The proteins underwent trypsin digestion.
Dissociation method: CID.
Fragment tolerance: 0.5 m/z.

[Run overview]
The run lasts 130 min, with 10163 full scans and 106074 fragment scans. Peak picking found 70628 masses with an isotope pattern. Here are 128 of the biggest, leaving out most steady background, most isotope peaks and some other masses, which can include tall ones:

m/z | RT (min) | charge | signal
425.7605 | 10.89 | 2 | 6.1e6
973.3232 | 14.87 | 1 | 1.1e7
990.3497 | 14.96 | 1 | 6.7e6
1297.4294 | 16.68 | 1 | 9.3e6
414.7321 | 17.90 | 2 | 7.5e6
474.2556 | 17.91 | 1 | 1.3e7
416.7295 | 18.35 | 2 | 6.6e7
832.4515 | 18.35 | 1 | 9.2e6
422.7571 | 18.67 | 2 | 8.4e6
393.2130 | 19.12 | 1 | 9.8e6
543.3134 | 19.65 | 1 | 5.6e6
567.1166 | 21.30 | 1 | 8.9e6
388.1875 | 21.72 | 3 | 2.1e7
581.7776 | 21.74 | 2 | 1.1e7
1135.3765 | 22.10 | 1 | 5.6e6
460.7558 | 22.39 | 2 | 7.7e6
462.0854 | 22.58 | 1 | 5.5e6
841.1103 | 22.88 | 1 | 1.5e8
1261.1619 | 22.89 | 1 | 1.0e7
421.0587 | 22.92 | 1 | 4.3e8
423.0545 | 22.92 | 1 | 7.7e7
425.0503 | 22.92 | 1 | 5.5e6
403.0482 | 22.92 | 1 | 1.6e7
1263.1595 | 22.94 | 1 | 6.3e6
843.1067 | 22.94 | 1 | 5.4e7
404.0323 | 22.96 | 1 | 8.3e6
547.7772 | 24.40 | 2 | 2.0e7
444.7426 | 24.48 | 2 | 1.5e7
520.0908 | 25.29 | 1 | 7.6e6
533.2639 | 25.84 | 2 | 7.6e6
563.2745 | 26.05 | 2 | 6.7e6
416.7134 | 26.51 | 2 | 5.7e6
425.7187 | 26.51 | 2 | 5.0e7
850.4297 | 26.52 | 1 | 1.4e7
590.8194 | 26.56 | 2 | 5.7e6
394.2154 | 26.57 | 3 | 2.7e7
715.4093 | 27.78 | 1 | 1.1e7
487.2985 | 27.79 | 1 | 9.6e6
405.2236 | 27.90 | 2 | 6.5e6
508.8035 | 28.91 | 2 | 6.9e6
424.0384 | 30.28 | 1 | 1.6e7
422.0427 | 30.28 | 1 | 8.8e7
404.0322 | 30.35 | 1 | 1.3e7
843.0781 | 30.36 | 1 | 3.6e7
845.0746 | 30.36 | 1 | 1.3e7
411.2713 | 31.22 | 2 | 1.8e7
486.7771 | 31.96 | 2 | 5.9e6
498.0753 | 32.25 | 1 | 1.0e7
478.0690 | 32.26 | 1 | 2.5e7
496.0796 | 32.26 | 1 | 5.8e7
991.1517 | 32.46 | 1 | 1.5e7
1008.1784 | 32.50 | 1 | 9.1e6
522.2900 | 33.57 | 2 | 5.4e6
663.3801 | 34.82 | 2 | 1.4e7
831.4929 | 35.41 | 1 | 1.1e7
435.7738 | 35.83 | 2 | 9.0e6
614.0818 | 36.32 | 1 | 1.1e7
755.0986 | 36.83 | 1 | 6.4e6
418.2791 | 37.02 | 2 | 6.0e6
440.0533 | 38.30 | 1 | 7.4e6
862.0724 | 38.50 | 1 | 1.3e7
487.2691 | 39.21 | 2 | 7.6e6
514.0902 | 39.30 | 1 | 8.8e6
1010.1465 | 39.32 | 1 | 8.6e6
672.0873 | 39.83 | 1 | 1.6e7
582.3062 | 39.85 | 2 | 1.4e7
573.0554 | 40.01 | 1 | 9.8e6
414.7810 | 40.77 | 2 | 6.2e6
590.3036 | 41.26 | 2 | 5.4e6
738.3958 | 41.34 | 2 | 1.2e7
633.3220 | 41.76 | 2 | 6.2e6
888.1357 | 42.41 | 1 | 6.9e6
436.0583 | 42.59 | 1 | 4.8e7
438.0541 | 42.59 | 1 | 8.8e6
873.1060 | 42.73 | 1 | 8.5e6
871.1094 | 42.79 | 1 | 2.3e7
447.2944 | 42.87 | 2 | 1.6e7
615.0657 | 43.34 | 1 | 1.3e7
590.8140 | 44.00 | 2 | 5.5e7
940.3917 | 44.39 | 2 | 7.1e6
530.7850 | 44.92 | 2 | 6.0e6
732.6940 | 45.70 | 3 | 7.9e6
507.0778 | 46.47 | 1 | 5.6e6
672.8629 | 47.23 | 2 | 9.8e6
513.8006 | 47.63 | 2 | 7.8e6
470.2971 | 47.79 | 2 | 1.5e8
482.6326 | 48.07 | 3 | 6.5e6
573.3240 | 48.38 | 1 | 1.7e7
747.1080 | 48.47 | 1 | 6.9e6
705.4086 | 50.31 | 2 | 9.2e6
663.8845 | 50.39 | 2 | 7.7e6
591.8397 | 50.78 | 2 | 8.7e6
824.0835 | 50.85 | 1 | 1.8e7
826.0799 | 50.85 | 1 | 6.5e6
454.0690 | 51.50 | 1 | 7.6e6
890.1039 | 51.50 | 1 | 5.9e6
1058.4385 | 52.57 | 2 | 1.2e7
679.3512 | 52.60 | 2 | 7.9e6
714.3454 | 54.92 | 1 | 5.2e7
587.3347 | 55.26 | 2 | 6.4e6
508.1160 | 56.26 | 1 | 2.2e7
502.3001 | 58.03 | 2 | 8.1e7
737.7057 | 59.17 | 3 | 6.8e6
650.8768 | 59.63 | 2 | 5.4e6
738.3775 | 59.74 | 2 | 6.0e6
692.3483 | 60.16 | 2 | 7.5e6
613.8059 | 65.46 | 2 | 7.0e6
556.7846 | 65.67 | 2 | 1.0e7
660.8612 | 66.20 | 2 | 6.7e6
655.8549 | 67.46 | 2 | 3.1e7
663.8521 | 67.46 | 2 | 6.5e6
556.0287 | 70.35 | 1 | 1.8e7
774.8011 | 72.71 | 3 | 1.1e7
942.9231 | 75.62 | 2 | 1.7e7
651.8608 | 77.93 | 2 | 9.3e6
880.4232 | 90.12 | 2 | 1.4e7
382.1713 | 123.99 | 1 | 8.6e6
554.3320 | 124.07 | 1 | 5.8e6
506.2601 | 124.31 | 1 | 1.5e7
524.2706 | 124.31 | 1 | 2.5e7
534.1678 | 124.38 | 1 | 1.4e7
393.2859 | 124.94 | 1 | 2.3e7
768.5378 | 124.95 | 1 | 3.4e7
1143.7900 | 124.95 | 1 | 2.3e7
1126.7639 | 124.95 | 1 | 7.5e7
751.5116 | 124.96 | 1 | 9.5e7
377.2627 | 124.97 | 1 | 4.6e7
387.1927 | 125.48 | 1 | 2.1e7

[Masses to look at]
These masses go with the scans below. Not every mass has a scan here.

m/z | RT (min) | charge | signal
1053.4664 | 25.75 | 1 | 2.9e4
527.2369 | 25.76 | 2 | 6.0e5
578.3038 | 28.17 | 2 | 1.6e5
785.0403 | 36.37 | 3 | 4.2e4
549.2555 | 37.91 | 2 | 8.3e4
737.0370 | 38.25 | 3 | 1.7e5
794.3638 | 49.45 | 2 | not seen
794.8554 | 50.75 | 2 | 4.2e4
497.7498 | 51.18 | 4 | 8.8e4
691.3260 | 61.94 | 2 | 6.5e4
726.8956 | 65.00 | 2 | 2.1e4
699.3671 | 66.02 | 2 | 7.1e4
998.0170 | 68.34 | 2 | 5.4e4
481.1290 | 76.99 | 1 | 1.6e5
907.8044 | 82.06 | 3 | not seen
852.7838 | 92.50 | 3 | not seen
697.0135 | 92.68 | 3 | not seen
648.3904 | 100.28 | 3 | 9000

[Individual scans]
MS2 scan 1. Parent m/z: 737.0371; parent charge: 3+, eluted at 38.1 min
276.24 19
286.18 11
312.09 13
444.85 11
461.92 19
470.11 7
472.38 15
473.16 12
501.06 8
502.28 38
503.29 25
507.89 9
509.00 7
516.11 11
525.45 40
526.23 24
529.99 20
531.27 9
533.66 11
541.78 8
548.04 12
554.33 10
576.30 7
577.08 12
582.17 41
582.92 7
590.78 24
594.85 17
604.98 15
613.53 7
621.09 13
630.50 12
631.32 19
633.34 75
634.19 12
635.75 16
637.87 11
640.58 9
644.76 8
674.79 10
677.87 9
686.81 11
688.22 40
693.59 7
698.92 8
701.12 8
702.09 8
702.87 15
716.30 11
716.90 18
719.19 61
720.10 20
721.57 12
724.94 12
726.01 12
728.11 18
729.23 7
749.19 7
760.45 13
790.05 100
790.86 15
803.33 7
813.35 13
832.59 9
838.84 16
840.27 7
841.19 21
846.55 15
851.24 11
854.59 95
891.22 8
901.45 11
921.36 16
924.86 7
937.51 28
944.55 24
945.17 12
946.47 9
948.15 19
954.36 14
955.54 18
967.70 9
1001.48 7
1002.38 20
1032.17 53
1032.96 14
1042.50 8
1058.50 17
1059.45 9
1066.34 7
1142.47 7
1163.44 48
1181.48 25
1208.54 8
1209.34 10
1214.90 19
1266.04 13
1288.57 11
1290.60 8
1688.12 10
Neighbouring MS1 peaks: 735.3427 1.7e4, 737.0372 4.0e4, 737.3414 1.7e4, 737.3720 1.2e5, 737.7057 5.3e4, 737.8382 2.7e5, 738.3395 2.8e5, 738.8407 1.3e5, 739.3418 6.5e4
Matches:
1. VLRPAEVGVTEGGPSEEPEEK, probability 0.90
Assignments:
b16++: 790.05
b17++: 854.59
b13++: 633.34
b20++: 1032.17
y4+: 502.28
y8+: 944.55
y10++: 529.99
y5+: 631.32
y2+: 276.24
y10+: 1058.50
y18++ or b9+: 921.36
b12++: 604.98
y6+: 760.45
y12+: 1288.57
b19++: 967.70
y10+ isotope: 1059.45
b12+: 1208.54
y12++: 644.76
y9+: 1001.48
b11++: 576.30

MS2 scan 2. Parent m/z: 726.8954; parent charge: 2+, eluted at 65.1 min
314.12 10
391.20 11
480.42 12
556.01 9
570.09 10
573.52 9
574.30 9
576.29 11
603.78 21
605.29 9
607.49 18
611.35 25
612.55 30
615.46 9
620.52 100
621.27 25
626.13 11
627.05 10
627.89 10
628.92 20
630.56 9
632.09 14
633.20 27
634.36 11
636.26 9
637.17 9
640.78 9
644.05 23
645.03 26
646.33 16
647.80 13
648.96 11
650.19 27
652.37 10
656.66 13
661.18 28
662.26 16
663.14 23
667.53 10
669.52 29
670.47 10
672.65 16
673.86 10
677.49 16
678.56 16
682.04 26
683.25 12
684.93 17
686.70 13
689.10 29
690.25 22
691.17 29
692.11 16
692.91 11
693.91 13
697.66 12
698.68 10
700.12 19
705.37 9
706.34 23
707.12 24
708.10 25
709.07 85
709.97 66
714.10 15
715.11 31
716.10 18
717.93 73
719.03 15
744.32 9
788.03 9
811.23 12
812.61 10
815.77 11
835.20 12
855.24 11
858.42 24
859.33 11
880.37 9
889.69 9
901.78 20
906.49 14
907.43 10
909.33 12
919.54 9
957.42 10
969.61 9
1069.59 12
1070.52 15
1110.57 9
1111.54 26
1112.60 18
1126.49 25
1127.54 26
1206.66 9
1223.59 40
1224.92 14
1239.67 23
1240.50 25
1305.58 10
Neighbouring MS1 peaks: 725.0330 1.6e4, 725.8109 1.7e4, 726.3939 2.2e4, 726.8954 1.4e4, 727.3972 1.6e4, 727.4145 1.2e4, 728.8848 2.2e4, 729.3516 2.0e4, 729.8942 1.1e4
Matches:
1. IVIGYDEGTIMIK picked at isotope +1, probability 0.99
Assignments:
y11++: 620.52
y10+: 1126.49
y11+: 1239.67
y8+: 906.49
y9+: 1069.59
y3+: 391.20
b12+: 1305.58
y8+ isotope: 907.43
y5+: 605.29

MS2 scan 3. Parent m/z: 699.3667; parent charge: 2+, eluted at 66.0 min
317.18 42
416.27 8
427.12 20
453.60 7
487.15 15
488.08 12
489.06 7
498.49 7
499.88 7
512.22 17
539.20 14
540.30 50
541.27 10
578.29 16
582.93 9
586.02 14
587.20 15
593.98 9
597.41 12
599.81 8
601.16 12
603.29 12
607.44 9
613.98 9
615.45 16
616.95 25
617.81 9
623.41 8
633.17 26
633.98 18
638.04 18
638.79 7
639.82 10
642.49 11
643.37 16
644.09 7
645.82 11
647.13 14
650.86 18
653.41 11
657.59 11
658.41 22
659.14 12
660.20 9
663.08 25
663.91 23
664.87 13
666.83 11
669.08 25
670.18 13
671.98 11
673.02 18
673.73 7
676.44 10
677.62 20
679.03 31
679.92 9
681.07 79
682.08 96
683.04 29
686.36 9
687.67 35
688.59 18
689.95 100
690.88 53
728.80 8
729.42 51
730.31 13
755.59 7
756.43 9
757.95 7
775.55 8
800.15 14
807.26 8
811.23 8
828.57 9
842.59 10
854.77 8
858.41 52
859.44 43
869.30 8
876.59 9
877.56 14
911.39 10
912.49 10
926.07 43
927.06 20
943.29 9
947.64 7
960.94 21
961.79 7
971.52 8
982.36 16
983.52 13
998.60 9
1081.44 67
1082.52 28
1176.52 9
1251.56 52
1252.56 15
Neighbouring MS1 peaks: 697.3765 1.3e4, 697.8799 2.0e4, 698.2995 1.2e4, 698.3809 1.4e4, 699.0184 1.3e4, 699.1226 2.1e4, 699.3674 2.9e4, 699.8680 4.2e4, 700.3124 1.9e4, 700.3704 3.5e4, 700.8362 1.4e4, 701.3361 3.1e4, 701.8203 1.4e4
Matches:
1. (pyro)-QISDIENQAVGLK, probability 0.99
Assignments:
parent-H2O++: 689.95
b10+: 1081.44
b12+: 1251.56
y8+: 858.41
y7+: 729.42
b5+: 540.30
y3+: 317.18
b10+ isotope: 1082.52
b4+: 427.12
a5+: 512.22
b9+: 982.36
y6+: 615.45
y5+: 487.15
b12+ isotope: 1252.56
b9+ isotope: 983.52
y7+ isotope: 730.31
b8+: 911.39
b5+ isotope: 541.27
y4+: 416.27
y9+: 971.52
y12++: 644.09

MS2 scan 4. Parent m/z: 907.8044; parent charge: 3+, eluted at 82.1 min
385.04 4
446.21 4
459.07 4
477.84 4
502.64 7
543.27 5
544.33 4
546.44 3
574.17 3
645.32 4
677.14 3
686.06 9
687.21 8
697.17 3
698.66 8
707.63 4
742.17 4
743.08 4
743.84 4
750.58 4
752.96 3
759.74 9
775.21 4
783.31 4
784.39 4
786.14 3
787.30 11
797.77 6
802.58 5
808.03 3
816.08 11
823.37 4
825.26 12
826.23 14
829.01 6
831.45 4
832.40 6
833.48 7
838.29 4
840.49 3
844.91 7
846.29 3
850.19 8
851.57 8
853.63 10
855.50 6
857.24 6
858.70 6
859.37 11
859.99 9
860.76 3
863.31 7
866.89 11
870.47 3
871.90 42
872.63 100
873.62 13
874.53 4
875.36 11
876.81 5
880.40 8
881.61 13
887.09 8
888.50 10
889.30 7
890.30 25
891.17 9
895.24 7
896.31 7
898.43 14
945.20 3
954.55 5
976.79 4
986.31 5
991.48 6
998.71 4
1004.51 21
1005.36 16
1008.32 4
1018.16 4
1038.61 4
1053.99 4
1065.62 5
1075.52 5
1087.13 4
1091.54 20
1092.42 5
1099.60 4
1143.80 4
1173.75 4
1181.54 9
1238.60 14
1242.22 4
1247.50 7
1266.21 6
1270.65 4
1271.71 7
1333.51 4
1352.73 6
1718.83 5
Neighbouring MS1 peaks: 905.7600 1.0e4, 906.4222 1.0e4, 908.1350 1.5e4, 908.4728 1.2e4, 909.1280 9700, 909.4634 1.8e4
Matches:
1. LSALPVDSEGSSNLLFSPGYIDVNVK, probability 0.90
Assignments:
y8-NH3+: 890.30
y9+: 1004.51
y10+: 1091.54
y9+ isotope: 1005.36
y11+: 1238.60
b16++: 816.08
b17++: 859.37
b23++: 1181.54
b14++: 686.06
y8-NH3+ isotope: 891.17
y7-H2O+: 832.40
y10+ isotope: 1092.42
b8+: 783.31
y5+: 574.17

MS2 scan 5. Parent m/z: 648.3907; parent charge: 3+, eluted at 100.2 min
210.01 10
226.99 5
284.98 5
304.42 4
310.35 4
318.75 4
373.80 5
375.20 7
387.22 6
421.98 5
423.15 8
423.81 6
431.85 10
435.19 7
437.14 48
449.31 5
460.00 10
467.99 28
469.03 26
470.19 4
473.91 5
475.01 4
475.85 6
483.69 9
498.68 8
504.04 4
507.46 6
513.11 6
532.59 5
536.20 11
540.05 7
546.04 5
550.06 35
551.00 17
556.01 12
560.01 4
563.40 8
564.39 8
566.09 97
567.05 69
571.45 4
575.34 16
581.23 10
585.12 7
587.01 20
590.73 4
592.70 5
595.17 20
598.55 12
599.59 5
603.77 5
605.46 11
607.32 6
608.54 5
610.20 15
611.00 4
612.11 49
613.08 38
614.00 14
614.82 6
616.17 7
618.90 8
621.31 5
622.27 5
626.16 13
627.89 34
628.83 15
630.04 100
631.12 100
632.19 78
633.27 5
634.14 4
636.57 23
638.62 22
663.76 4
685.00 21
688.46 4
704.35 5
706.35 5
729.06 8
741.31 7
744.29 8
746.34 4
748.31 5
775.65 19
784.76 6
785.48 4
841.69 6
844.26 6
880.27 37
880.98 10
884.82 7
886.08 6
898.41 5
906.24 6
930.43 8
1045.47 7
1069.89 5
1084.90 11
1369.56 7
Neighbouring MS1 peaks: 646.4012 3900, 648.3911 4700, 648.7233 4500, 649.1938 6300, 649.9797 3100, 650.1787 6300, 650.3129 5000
Matches:
1. ALPLPPDLLDPLLLSSLR, probability 0.90
Assignments:
y16++: 880.27
b13++: 685.00
y5+: 575.34
b9+: 930.43
y3+: 375.20
b10+: 1045.47
y9++: 507.46
b7+: 704.35
y6+: 688.46
b6-H2O+: 571.45

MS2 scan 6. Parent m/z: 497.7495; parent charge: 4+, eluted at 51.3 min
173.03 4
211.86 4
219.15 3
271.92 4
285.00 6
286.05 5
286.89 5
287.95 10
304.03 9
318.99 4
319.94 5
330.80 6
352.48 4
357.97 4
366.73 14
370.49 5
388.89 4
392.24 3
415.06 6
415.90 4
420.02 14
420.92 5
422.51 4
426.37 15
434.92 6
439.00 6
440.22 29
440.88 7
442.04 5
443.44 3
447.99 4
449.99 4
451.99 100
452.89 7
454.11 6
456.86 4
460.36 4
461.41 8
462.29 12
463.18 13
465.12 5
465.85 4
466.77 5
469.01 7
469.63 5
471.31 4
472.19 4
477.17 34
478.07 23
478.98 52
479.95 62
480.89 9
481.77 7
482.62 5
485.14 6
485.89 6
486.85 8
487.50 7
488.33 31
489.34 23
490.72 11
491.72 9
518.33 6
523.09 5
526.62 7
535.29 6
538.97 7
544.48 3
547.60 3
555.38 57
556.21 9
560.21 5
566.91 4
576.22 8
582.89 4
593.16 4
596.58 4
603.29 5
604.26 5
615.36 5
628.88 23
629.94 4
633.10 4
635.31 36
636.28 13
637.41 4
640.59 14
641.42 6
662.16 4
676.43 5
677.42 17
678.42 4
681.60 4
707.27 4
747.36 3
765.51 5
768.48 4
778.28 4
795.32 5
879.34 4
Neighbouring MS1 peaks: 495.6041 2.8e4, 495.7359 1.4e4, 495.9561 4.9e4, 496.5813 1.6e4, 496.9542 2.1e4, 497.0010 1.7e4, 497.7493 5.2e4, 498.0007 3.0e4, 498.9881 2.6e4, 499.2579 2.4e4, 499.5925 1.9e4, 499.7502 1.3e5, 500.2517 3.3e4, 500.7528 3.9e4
Matches:
1. VRDTYPFGVDPVWHGSR, probability 0.99
Assignments:
y12+++: 451.99
y10++: 555.38
b5+: 635.31
y8++: 477.17
b7++: 440.22
y11++: 628.88
y12++: 677.42
b6++: 366.73
y7++ or y11+++: 420.02
b5+ isotope: 636.28
b7+: 879.34
b4+: 472.19

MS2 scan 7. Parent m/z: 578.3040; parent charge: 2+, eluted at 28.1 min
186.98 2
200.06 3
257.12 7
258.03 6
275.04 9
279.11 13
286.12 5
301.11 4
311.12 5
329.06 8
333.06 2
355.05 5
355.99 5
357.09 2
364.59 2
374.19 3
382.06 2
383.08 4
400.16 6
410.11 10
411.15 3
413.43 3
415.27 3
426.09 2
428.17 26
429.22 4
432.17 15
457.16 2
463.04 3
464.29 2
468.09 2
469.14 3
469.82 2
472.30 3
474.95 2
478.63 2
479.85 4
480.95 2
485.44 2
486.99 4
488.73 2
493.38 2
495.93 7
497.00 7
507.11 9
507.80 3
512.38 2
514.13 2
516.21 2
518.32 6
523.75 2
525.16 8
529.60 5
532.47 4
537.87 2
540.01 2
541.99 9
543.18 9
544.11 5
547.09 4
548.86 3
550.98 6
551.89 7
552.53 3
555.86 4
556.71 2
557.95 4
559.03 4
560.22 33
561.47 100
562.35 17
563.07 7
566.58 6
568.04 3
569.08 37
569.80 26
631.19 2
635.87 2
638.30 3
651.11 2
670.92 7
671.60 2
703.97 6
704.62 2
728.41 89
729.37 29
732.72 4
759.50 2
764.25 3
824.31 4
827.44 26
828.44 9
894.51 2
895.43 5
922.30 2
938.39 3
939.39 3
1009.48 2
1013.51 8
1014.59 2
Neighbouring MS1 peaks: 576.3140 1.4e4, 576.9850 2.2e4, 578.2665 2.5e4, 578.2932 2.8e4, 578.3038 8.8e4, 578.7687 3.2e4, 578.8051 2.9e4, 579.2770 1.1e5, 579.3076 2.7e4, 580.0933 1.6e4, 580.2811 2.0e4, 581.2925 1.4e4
Matches:
1. AAGEVPLGQADK, probability 0.99
Assignments:
y7+: 728.41
parent-H2O++: 569.08
y7+ isotope: 729.37
b5+: 428.17
y8+: 827.44
b5-H2O+: 410.11
y8+ isotope: 828.44
y11++: 543.18
y10++ or b6-H2O+: 507.11
y10+: 1013.51
b6+: 525.16
b4+: 329.06
y5+: 518.32
a5+: 400.16
b4-H2O+: 311.12
b5+ isotope: 429.22
a4+: 301.11
b5-H2O+ isotope: 411.15
b3+: 200.06
b7+: 638.30
y10+ isotope: 1014.59
y3+: 333.06
b11+: 1009.48
b10+: 894.51

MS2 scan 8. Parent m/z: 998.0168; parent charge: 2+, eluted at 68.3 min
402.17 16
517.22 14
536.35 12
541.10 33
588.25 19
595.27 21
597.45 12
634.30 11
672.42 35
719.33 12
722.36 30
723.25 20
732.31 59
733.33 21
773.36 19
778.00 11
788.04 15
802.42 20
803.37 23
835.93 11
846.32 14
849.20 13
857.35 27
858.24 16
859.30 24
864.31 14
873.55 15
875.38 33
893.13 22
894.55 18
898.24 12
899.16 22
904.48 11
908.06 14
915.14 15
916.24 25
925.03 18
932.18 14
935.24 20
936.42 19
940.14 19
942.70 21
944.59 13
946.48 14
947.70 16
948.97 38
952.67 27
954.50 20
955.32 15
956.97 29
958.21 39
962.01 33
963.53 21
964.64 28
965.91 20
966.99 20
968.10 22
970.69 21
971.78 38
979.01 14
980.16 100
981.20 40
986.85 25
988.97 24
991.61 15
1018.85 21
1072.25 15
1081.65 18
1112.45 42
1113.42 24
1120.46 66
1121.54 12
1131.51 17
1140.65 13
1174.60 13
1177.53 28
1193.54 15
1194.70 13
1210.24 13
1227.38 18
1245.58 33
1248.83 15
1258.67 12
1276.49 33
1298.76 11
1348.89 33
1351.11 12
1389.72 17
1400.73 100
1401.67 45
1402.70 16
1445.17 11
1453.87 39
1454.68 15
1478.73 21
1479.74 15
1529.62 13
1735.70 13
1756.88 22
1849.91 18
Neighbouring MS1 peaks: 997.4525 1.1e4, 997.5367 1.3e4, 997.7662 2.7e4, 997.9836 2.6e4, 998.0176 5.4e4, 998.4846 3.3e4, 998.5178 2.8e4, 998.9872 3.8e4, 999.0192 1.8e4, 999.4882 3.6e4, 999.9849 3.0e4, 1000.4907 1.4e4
Matches:
1. SLYEILGVESTASQQEIK, probability 0.99
Assignments:
y10+: 1120.46
y6+: 732.31
b8+: 875.38
y12+: 1276.49
b12-H2O+: 1245.58
b8-H2O+: 857.35
parent-H2O++: 988.97
y7+: 803.37
y6+ isotope: 733.33
b14+: 1478.73
y17++: 954.50
b5-H2O+: 588.25
y13+: 1389.72
b8-H2O+ isotope: 858.24
y9+: 991.61
b14+ isotope: 1479.74
y4+: 517.22
b16+: 1735.70
b11-H2O+: 1174.60
y10+ isotope: 1121.54
b6+: 719.33
y8+: 904.48

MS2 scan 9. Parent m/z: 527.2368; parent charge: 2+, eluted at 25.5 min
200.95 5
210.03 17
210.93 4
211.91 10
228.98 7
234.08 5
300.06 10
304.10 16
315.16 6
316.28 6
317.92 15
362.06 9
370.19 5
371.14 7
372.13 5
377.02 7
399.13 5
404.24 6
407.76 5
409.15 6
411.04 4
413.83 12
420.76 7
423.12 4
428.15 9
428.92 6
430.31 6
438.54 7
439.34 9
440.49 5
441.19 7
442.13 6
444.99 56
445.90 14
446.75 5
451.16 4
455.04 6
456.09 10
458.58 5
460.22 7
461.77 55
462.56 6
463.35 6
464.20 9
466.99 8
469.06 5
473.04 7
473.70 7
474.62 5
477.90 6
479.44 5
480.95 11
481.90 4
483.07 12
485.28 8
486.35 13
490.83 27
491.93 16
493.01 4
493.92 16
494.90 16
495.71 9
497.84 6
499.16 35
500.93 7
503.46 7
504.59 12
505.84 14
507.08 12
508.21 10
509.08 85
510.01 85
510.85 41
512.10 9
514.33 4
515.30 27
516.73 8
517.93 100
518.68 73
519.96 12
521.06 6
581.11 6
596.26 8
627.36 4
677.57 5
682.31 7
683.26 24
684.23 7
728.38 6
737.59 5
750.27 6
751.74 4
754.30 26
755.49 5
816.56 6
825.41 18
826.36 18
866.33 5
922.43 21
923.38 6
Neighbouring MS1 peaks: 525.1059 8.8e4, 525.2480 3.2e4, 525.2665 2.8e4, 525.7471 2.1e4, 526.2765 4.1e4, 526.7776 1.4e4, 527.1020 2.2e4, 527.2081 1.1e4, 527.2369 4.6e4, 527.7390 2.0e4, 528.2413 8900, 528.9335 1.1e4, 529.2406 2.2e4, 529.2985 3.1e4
Matches:
1. MPAASYEER, probability 0.99
Assignments:
parent-H2O++: 517.93
y8++: 461.77
y6+: 754.30
y5+: 683.26
y8+: 922.43
y7+: 825.41
y2+: 304.10
b3+: 300.06
y4+: 596.26
b2+: 228.98
y5+ isotope: 684.23
b4+: 371.14
y8+ isotope: 923.38
b7+: 750.27
y6+ isotope: 755.49

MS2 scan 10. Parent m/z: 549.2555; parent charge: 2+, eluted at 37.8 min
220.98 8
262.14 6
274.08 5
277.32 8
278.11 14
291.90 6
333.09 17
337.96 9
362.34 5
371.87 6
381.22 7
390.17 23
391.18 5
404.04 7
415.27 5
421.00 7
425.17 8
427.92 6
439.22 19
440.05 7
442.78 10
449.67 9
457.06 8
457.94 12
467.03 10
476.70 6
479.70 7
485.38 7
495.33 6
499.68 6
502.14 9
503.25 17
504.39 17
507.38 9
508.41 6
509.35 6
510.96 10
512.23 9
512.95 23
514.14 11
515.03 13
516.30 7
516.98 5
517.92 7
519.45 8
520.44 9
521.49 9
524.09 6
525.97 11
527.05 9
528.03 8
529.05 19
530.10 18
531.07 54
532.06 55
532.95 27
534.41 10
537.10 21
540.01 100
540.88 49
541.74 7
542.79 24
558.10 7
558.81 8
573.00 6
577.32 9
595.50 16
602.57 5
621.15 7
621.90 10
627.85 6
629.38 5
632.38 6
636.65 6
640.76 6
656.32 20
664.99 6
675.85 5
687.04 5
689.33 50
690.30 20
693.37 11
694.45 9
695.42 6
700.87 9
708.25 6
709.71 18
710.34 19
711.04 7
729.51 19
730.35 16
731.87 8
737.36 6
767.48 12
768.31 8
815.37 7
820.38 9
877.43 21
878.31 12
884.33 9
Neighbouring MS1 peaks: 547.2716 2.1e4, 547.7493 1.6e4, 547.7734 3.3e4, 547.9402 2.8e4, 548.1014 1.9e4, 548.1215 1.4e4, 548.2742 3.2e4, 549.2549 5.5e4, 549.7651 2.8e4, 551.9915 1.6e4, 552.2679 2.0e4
Matches:
1. GYGMGELGASR, probability 0.99
Assignments:
parent-H2O++: 540.01
y7+: 689.33
y4+: 390.17
y9+: 877.43
y9++: 439.22
y5+: 503.25
y3+: 333.09
b3+: 278.11
y9+ isotope: 878.31
y8+: 820.38
b2+: 220.98
a4+: 381.22
y6+: 632.38
y2+: 262.14
b7+: 708.25

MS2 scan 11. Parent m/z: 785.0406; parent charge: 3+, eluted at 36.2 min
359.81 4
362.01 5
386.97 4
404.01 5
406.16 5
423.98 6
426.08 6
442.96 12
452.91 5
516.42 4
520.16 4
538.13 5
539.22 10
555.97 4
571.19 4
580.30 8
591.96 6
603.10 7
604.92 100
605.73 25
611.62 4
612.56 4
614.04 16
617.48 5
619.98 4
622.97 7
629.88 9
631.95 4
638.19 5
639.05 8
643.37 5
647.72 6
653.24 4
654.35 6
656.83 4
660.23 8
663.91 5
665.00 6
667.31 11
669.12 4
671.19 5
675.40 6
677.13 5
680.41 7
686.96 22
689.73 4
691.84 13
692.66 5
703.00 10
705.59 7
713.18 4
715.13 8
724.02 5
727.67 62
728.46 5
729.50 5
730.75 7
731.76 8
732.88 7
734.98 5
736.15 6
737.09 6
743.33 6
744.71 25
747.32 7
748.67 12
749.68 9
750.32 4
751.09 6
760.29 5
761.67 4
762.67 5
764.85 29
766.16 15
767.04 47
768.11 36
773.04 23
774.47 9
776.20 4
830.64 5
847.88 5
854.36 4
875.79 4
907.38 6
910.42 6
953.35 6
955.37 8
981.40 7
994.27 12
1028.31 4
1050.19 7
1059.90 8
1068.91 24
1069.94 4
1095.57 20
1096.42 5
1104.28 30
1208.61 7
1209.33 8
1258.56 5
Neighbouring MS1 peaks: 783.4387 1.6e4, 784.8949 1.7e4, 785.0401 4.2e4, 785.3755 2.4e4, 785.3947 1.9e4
Matches:
1. VHTVTEVSQGGYTSC(cam)SGSNALAK, probability 0.99
Assignments:
b22++: 1104.28
b21++: 1068.91
y14++: 686.96
y11+ or b11+: 1095.57
b7+: 766.16
y10+: 994.27
b6+: 667.31
b11-H2O++ or y11-H2O++: 539.22
y12++ or b12++: 629.88
b21-NH3++ or b21-H2O++: 1059.90
y7+: 660.23
b9+: 981.40
y8+: 747.32
y9+: 907.38
y5+: 516.42

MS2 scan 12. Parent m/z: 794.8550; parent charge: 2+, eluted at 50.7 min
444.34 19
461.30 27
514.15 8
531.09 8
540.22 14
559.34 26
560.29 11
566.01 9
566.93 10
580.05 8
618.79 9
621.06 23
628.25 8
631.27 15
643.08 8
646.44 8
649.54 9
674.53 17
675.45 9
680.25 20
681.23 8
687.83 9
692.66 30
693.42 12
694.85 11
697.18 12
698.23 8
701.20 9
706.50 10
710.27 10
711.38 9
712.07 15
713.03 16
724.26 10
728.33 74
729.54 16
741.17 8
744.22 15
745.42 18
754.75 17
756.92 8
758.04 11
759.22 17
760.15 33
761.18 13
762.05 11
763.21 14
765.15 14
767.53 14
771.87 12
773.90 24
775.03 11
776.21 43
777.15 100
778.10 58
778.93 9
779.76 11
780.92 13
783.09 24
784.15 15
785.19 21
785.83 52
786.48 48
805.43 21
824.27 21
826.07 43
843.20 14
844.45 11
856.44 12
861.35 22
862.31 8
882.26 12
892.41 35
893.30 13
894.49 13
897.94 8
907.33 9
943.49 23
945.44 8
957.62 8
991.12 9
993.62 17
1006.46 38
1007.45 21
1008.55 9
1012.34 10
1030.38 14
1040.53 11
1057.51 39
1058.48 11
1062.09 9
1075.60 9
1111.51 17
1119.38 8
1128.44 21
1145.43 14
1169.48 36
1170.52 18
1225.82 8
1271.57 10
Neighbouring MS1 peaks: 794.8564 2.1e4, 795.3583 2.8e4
Matches:
1. FGSGAYNSMDN(deam)GVLR, probability 0.99
Assignments:
parent-H2O++: 785.83
y9+: 1006.46
y10+: 1169.48
y8+: 892.41
y13++: 692.66
y5+: 559.34
y7+: 805.43
y9+ isotope: 1007.45
b7-NH3+: 680.25
y4+: 444.34
y10+ isotope: 1170.52
b11+: 1145.43
b10+: 1030.38
y8+ isotope: 893.30
y5+ isotope: 560.29
b10-H2O+: 1012.34
b7-NH3+ isotope: 681.23

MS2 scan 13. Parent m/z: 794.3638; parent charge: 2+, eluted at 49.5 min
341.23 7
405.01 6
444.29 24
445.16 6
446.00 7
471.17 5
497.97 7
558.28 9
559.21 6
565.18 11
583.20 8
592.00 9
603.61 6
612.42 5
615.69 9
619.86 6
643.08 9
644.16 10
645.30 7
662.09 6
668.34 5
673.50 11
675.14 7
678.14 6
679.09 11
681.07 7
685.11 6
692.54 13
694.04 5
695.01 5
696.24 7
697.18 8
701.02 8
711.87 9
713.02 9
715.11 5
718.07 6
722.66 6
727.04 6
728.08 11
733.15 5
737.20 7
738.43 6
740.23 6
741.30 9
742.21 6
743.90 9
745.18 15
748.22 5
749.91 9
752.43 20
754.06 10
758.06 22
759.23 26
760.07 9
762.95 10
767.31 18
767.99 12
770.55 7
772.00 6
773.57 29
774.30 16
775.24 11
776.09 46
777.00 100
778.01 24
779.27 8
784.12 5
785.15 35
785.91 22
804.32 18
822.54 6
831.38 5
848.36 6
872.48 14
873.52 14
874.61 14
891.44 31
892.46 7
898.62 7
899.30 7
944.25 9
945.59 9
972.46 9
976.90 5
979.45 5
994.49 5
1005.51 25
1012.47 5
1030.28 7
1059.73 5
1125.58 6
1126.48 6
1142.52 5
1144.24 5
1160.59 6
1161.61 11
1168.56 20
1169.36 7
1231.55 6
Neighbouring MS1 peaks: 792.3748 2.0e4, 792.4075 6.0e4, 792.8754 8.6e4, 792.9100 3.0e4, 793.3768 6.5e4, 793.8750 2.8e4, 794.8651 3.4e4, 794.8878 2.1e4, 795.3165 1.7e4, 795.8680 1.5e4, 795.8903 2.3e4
Matches:
1. FGSGAYNSMDNGVLR, probability 0.99
Assignments:
parent-H2O++: 785.15
y8+: 891.44
y9+: 1005.51
y4+: 444.29
y10+: 1168.56
y7+: 804.32
b8-NH3+: 767.31
y13++: 692.54
b6-H2O+: 565.18
y6+: 673.50
y5+: 558.28
b7+: 697.18
b6+: 583.20
y10+ isotope: 1169.36
y8+ isotope: 892.46
y4+ isotope: 445.16
b11-H2O+: 1126.48
b10-H2O+: 1012.47

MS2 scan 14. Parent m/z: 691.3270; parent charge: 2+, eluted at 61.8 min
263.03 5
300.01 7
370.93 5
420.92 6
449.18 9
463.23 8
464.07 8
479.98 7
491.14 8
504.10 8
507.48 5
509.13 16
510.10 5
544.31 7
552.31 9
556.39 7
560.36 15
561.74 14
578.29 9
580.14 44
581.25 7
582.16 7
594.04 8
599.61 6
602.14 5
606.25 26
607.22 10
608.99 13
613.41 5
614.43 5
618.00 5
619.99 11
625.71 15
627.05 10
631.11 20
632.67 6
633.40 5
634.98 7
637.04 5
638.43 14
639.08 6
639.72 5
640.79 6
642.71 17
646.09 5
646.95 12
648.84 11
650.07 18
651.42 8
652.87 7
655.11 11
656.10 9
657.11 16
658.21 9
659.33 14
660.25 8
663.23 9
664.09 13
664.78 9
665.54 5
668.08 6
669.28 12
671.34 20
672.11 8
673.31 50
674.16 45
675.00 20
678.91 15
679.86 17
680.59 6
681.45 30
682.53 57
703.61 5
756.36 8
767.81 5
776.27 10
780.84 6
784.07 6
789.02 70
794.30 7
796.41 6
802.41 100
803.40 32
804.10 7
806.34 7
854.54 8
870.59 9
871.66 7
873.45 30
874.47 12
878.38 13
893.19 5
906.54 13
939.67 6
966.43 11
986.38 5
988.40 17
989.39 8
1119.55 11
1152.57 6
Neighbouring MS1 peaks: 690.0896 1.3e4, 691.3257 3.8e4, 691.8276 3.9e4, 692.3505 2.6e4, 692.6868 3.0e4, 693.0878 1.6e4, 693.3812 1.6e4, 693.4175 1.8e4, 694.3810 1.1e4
Matches:
1. FDMDAPVGPFGTK, probability 0.99
Assignments:
y8+: 802.41
parent-H2O++: 682.53
b5+: 580.14
y8+ isotope: 803.40
y9+: 873.45
y6+: 606.25
y10+: 988.40
b4+: 509.13
y11++: 560.36
y9+ isotope: 874.47
y11+: 1119.55
y6+ isotope: 607.22
b7+: 776.27
y10+ isotope: 989.39
b4-H2O+: 491.14
b5+ isotope: 581.25
b4+ isotope: 510.10
b2+: 263.03

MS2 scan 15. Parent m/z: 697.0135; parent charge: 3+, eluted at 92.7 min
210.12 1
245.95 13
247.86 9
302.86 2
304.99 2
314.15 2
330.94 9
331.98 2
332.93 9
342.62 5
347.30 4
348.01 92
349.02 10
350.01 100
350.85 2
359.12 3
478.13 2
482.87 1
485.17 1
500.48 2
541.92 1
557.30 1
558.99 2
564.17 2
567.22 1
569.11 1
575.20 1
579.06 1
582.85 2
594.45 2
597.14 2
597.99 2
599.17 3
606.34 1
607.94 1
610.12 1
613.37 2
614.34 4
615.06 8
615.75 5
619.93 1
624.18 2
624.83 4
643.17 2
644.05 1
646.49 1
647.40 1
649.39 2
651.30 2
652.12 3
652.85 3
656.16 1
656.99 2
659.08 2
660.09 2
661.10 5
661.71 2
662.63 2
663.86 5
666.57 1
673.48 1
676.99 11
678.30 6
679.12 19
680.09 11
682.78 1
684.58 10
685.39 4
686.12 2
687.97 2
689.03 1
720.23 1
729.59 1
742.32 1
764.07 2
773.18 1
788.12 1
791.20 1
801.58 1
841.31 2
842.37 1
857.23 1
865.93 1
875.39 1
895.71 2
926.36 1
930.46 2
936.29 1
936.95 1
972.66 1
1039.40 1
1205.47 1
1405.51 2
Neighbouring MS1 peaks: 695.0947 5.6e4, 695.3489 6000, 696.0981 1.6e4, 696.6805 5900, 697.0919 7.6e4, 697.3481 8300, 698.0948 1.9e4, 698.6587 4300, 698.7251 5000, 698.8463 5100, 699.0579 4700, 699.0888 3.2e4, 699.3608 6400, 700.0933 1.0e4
Matches: none found

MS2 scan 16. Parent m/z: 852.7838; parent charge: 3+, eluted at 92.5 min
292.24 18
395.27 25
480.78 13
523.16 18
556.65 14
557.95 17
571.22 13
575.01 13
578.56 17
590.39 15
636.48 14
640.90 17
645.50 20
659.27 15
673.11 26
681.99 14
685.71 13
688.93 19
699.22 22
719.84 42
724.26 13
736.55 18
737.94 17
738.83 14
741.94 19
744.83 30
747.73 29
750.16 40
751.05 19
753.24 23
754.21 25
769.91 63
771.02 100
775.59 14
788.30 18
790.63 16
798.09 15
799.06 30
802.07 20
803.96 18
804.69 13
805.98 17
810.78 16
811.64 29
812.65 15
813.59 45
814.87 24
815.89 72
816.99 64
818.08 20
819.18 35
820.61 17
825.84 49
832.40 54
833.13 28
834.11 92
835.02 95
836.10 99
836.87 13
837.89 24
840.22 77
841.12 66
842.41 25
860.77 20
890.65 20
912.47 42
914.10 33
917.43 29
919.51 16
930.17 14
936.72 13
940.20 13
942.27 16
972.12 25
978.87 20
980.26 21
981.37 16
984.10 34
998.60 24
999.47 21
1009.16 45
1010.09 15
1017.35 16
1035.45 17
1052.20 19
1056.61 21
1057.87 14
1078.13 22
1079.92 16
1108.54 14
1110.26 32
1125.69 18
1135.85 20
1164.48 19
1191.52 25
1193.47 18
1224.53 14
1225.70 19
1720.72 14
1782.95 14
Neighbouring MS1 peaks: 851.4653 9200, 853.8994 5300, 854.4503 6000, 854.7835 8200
Matches:
1. QTVLGTPTEIAIFEYGLSLQGYR, probability 0.90
Assignments:
y14++: 815.89
b15++: 832.40
b21++: 1110.26
b17++: 917.43
b22++: 1191.52
y3+: 395.27
y9+: 1056.61
y17++: 978.87
y21++: 1164.48
b14-H2O++: 741.94
y4+: 523.16
y5+: 636.48
b11++: 556.65
b12+: 1224.53
b16+: 1720.72

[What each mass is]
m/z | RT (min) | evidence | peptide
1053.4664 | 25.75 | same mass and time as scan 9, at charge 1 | MPAASYEER
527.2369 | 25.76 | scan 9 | MPAASYEER
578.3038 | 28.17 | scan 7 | AAGEVPLGQADK
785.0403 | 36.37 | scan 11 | VHTVTEVSQGGYTSC(cam)SGSNALAK
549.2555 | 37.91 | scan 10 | GYGMGELGASR
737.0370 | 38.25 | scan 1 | VLRPAEVGVTEGGPSEEPEEK
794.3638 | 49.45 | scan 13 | FGSGAYNSMDNGVLR
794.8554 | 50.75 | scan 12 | FGSGAYNSMDN(deam)GVLR
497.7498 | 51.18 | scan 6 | VRDTYPFGVDPVWHGSR
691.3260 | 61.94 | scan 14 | FDMDAPVGPFGTK
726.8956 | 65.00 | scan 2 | IVIGYDEGTIMIK picked at isotope +1
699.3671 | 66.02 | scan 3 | (pyro)-QISDIENQAVGLK
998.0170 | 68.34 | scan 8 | SLYEILGVESTASQQEIK
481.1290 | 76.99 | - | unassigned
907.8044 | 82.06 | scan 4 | LSALPVDSEGSSNLLFSPGYIDVNVK
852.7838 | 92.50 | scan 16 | QTVLGTPTEIAIFEYGLSLQGYR
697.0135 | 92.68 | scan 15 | unassigned
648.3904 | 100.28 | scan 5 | ALPLPPDLLDPLLLSSLR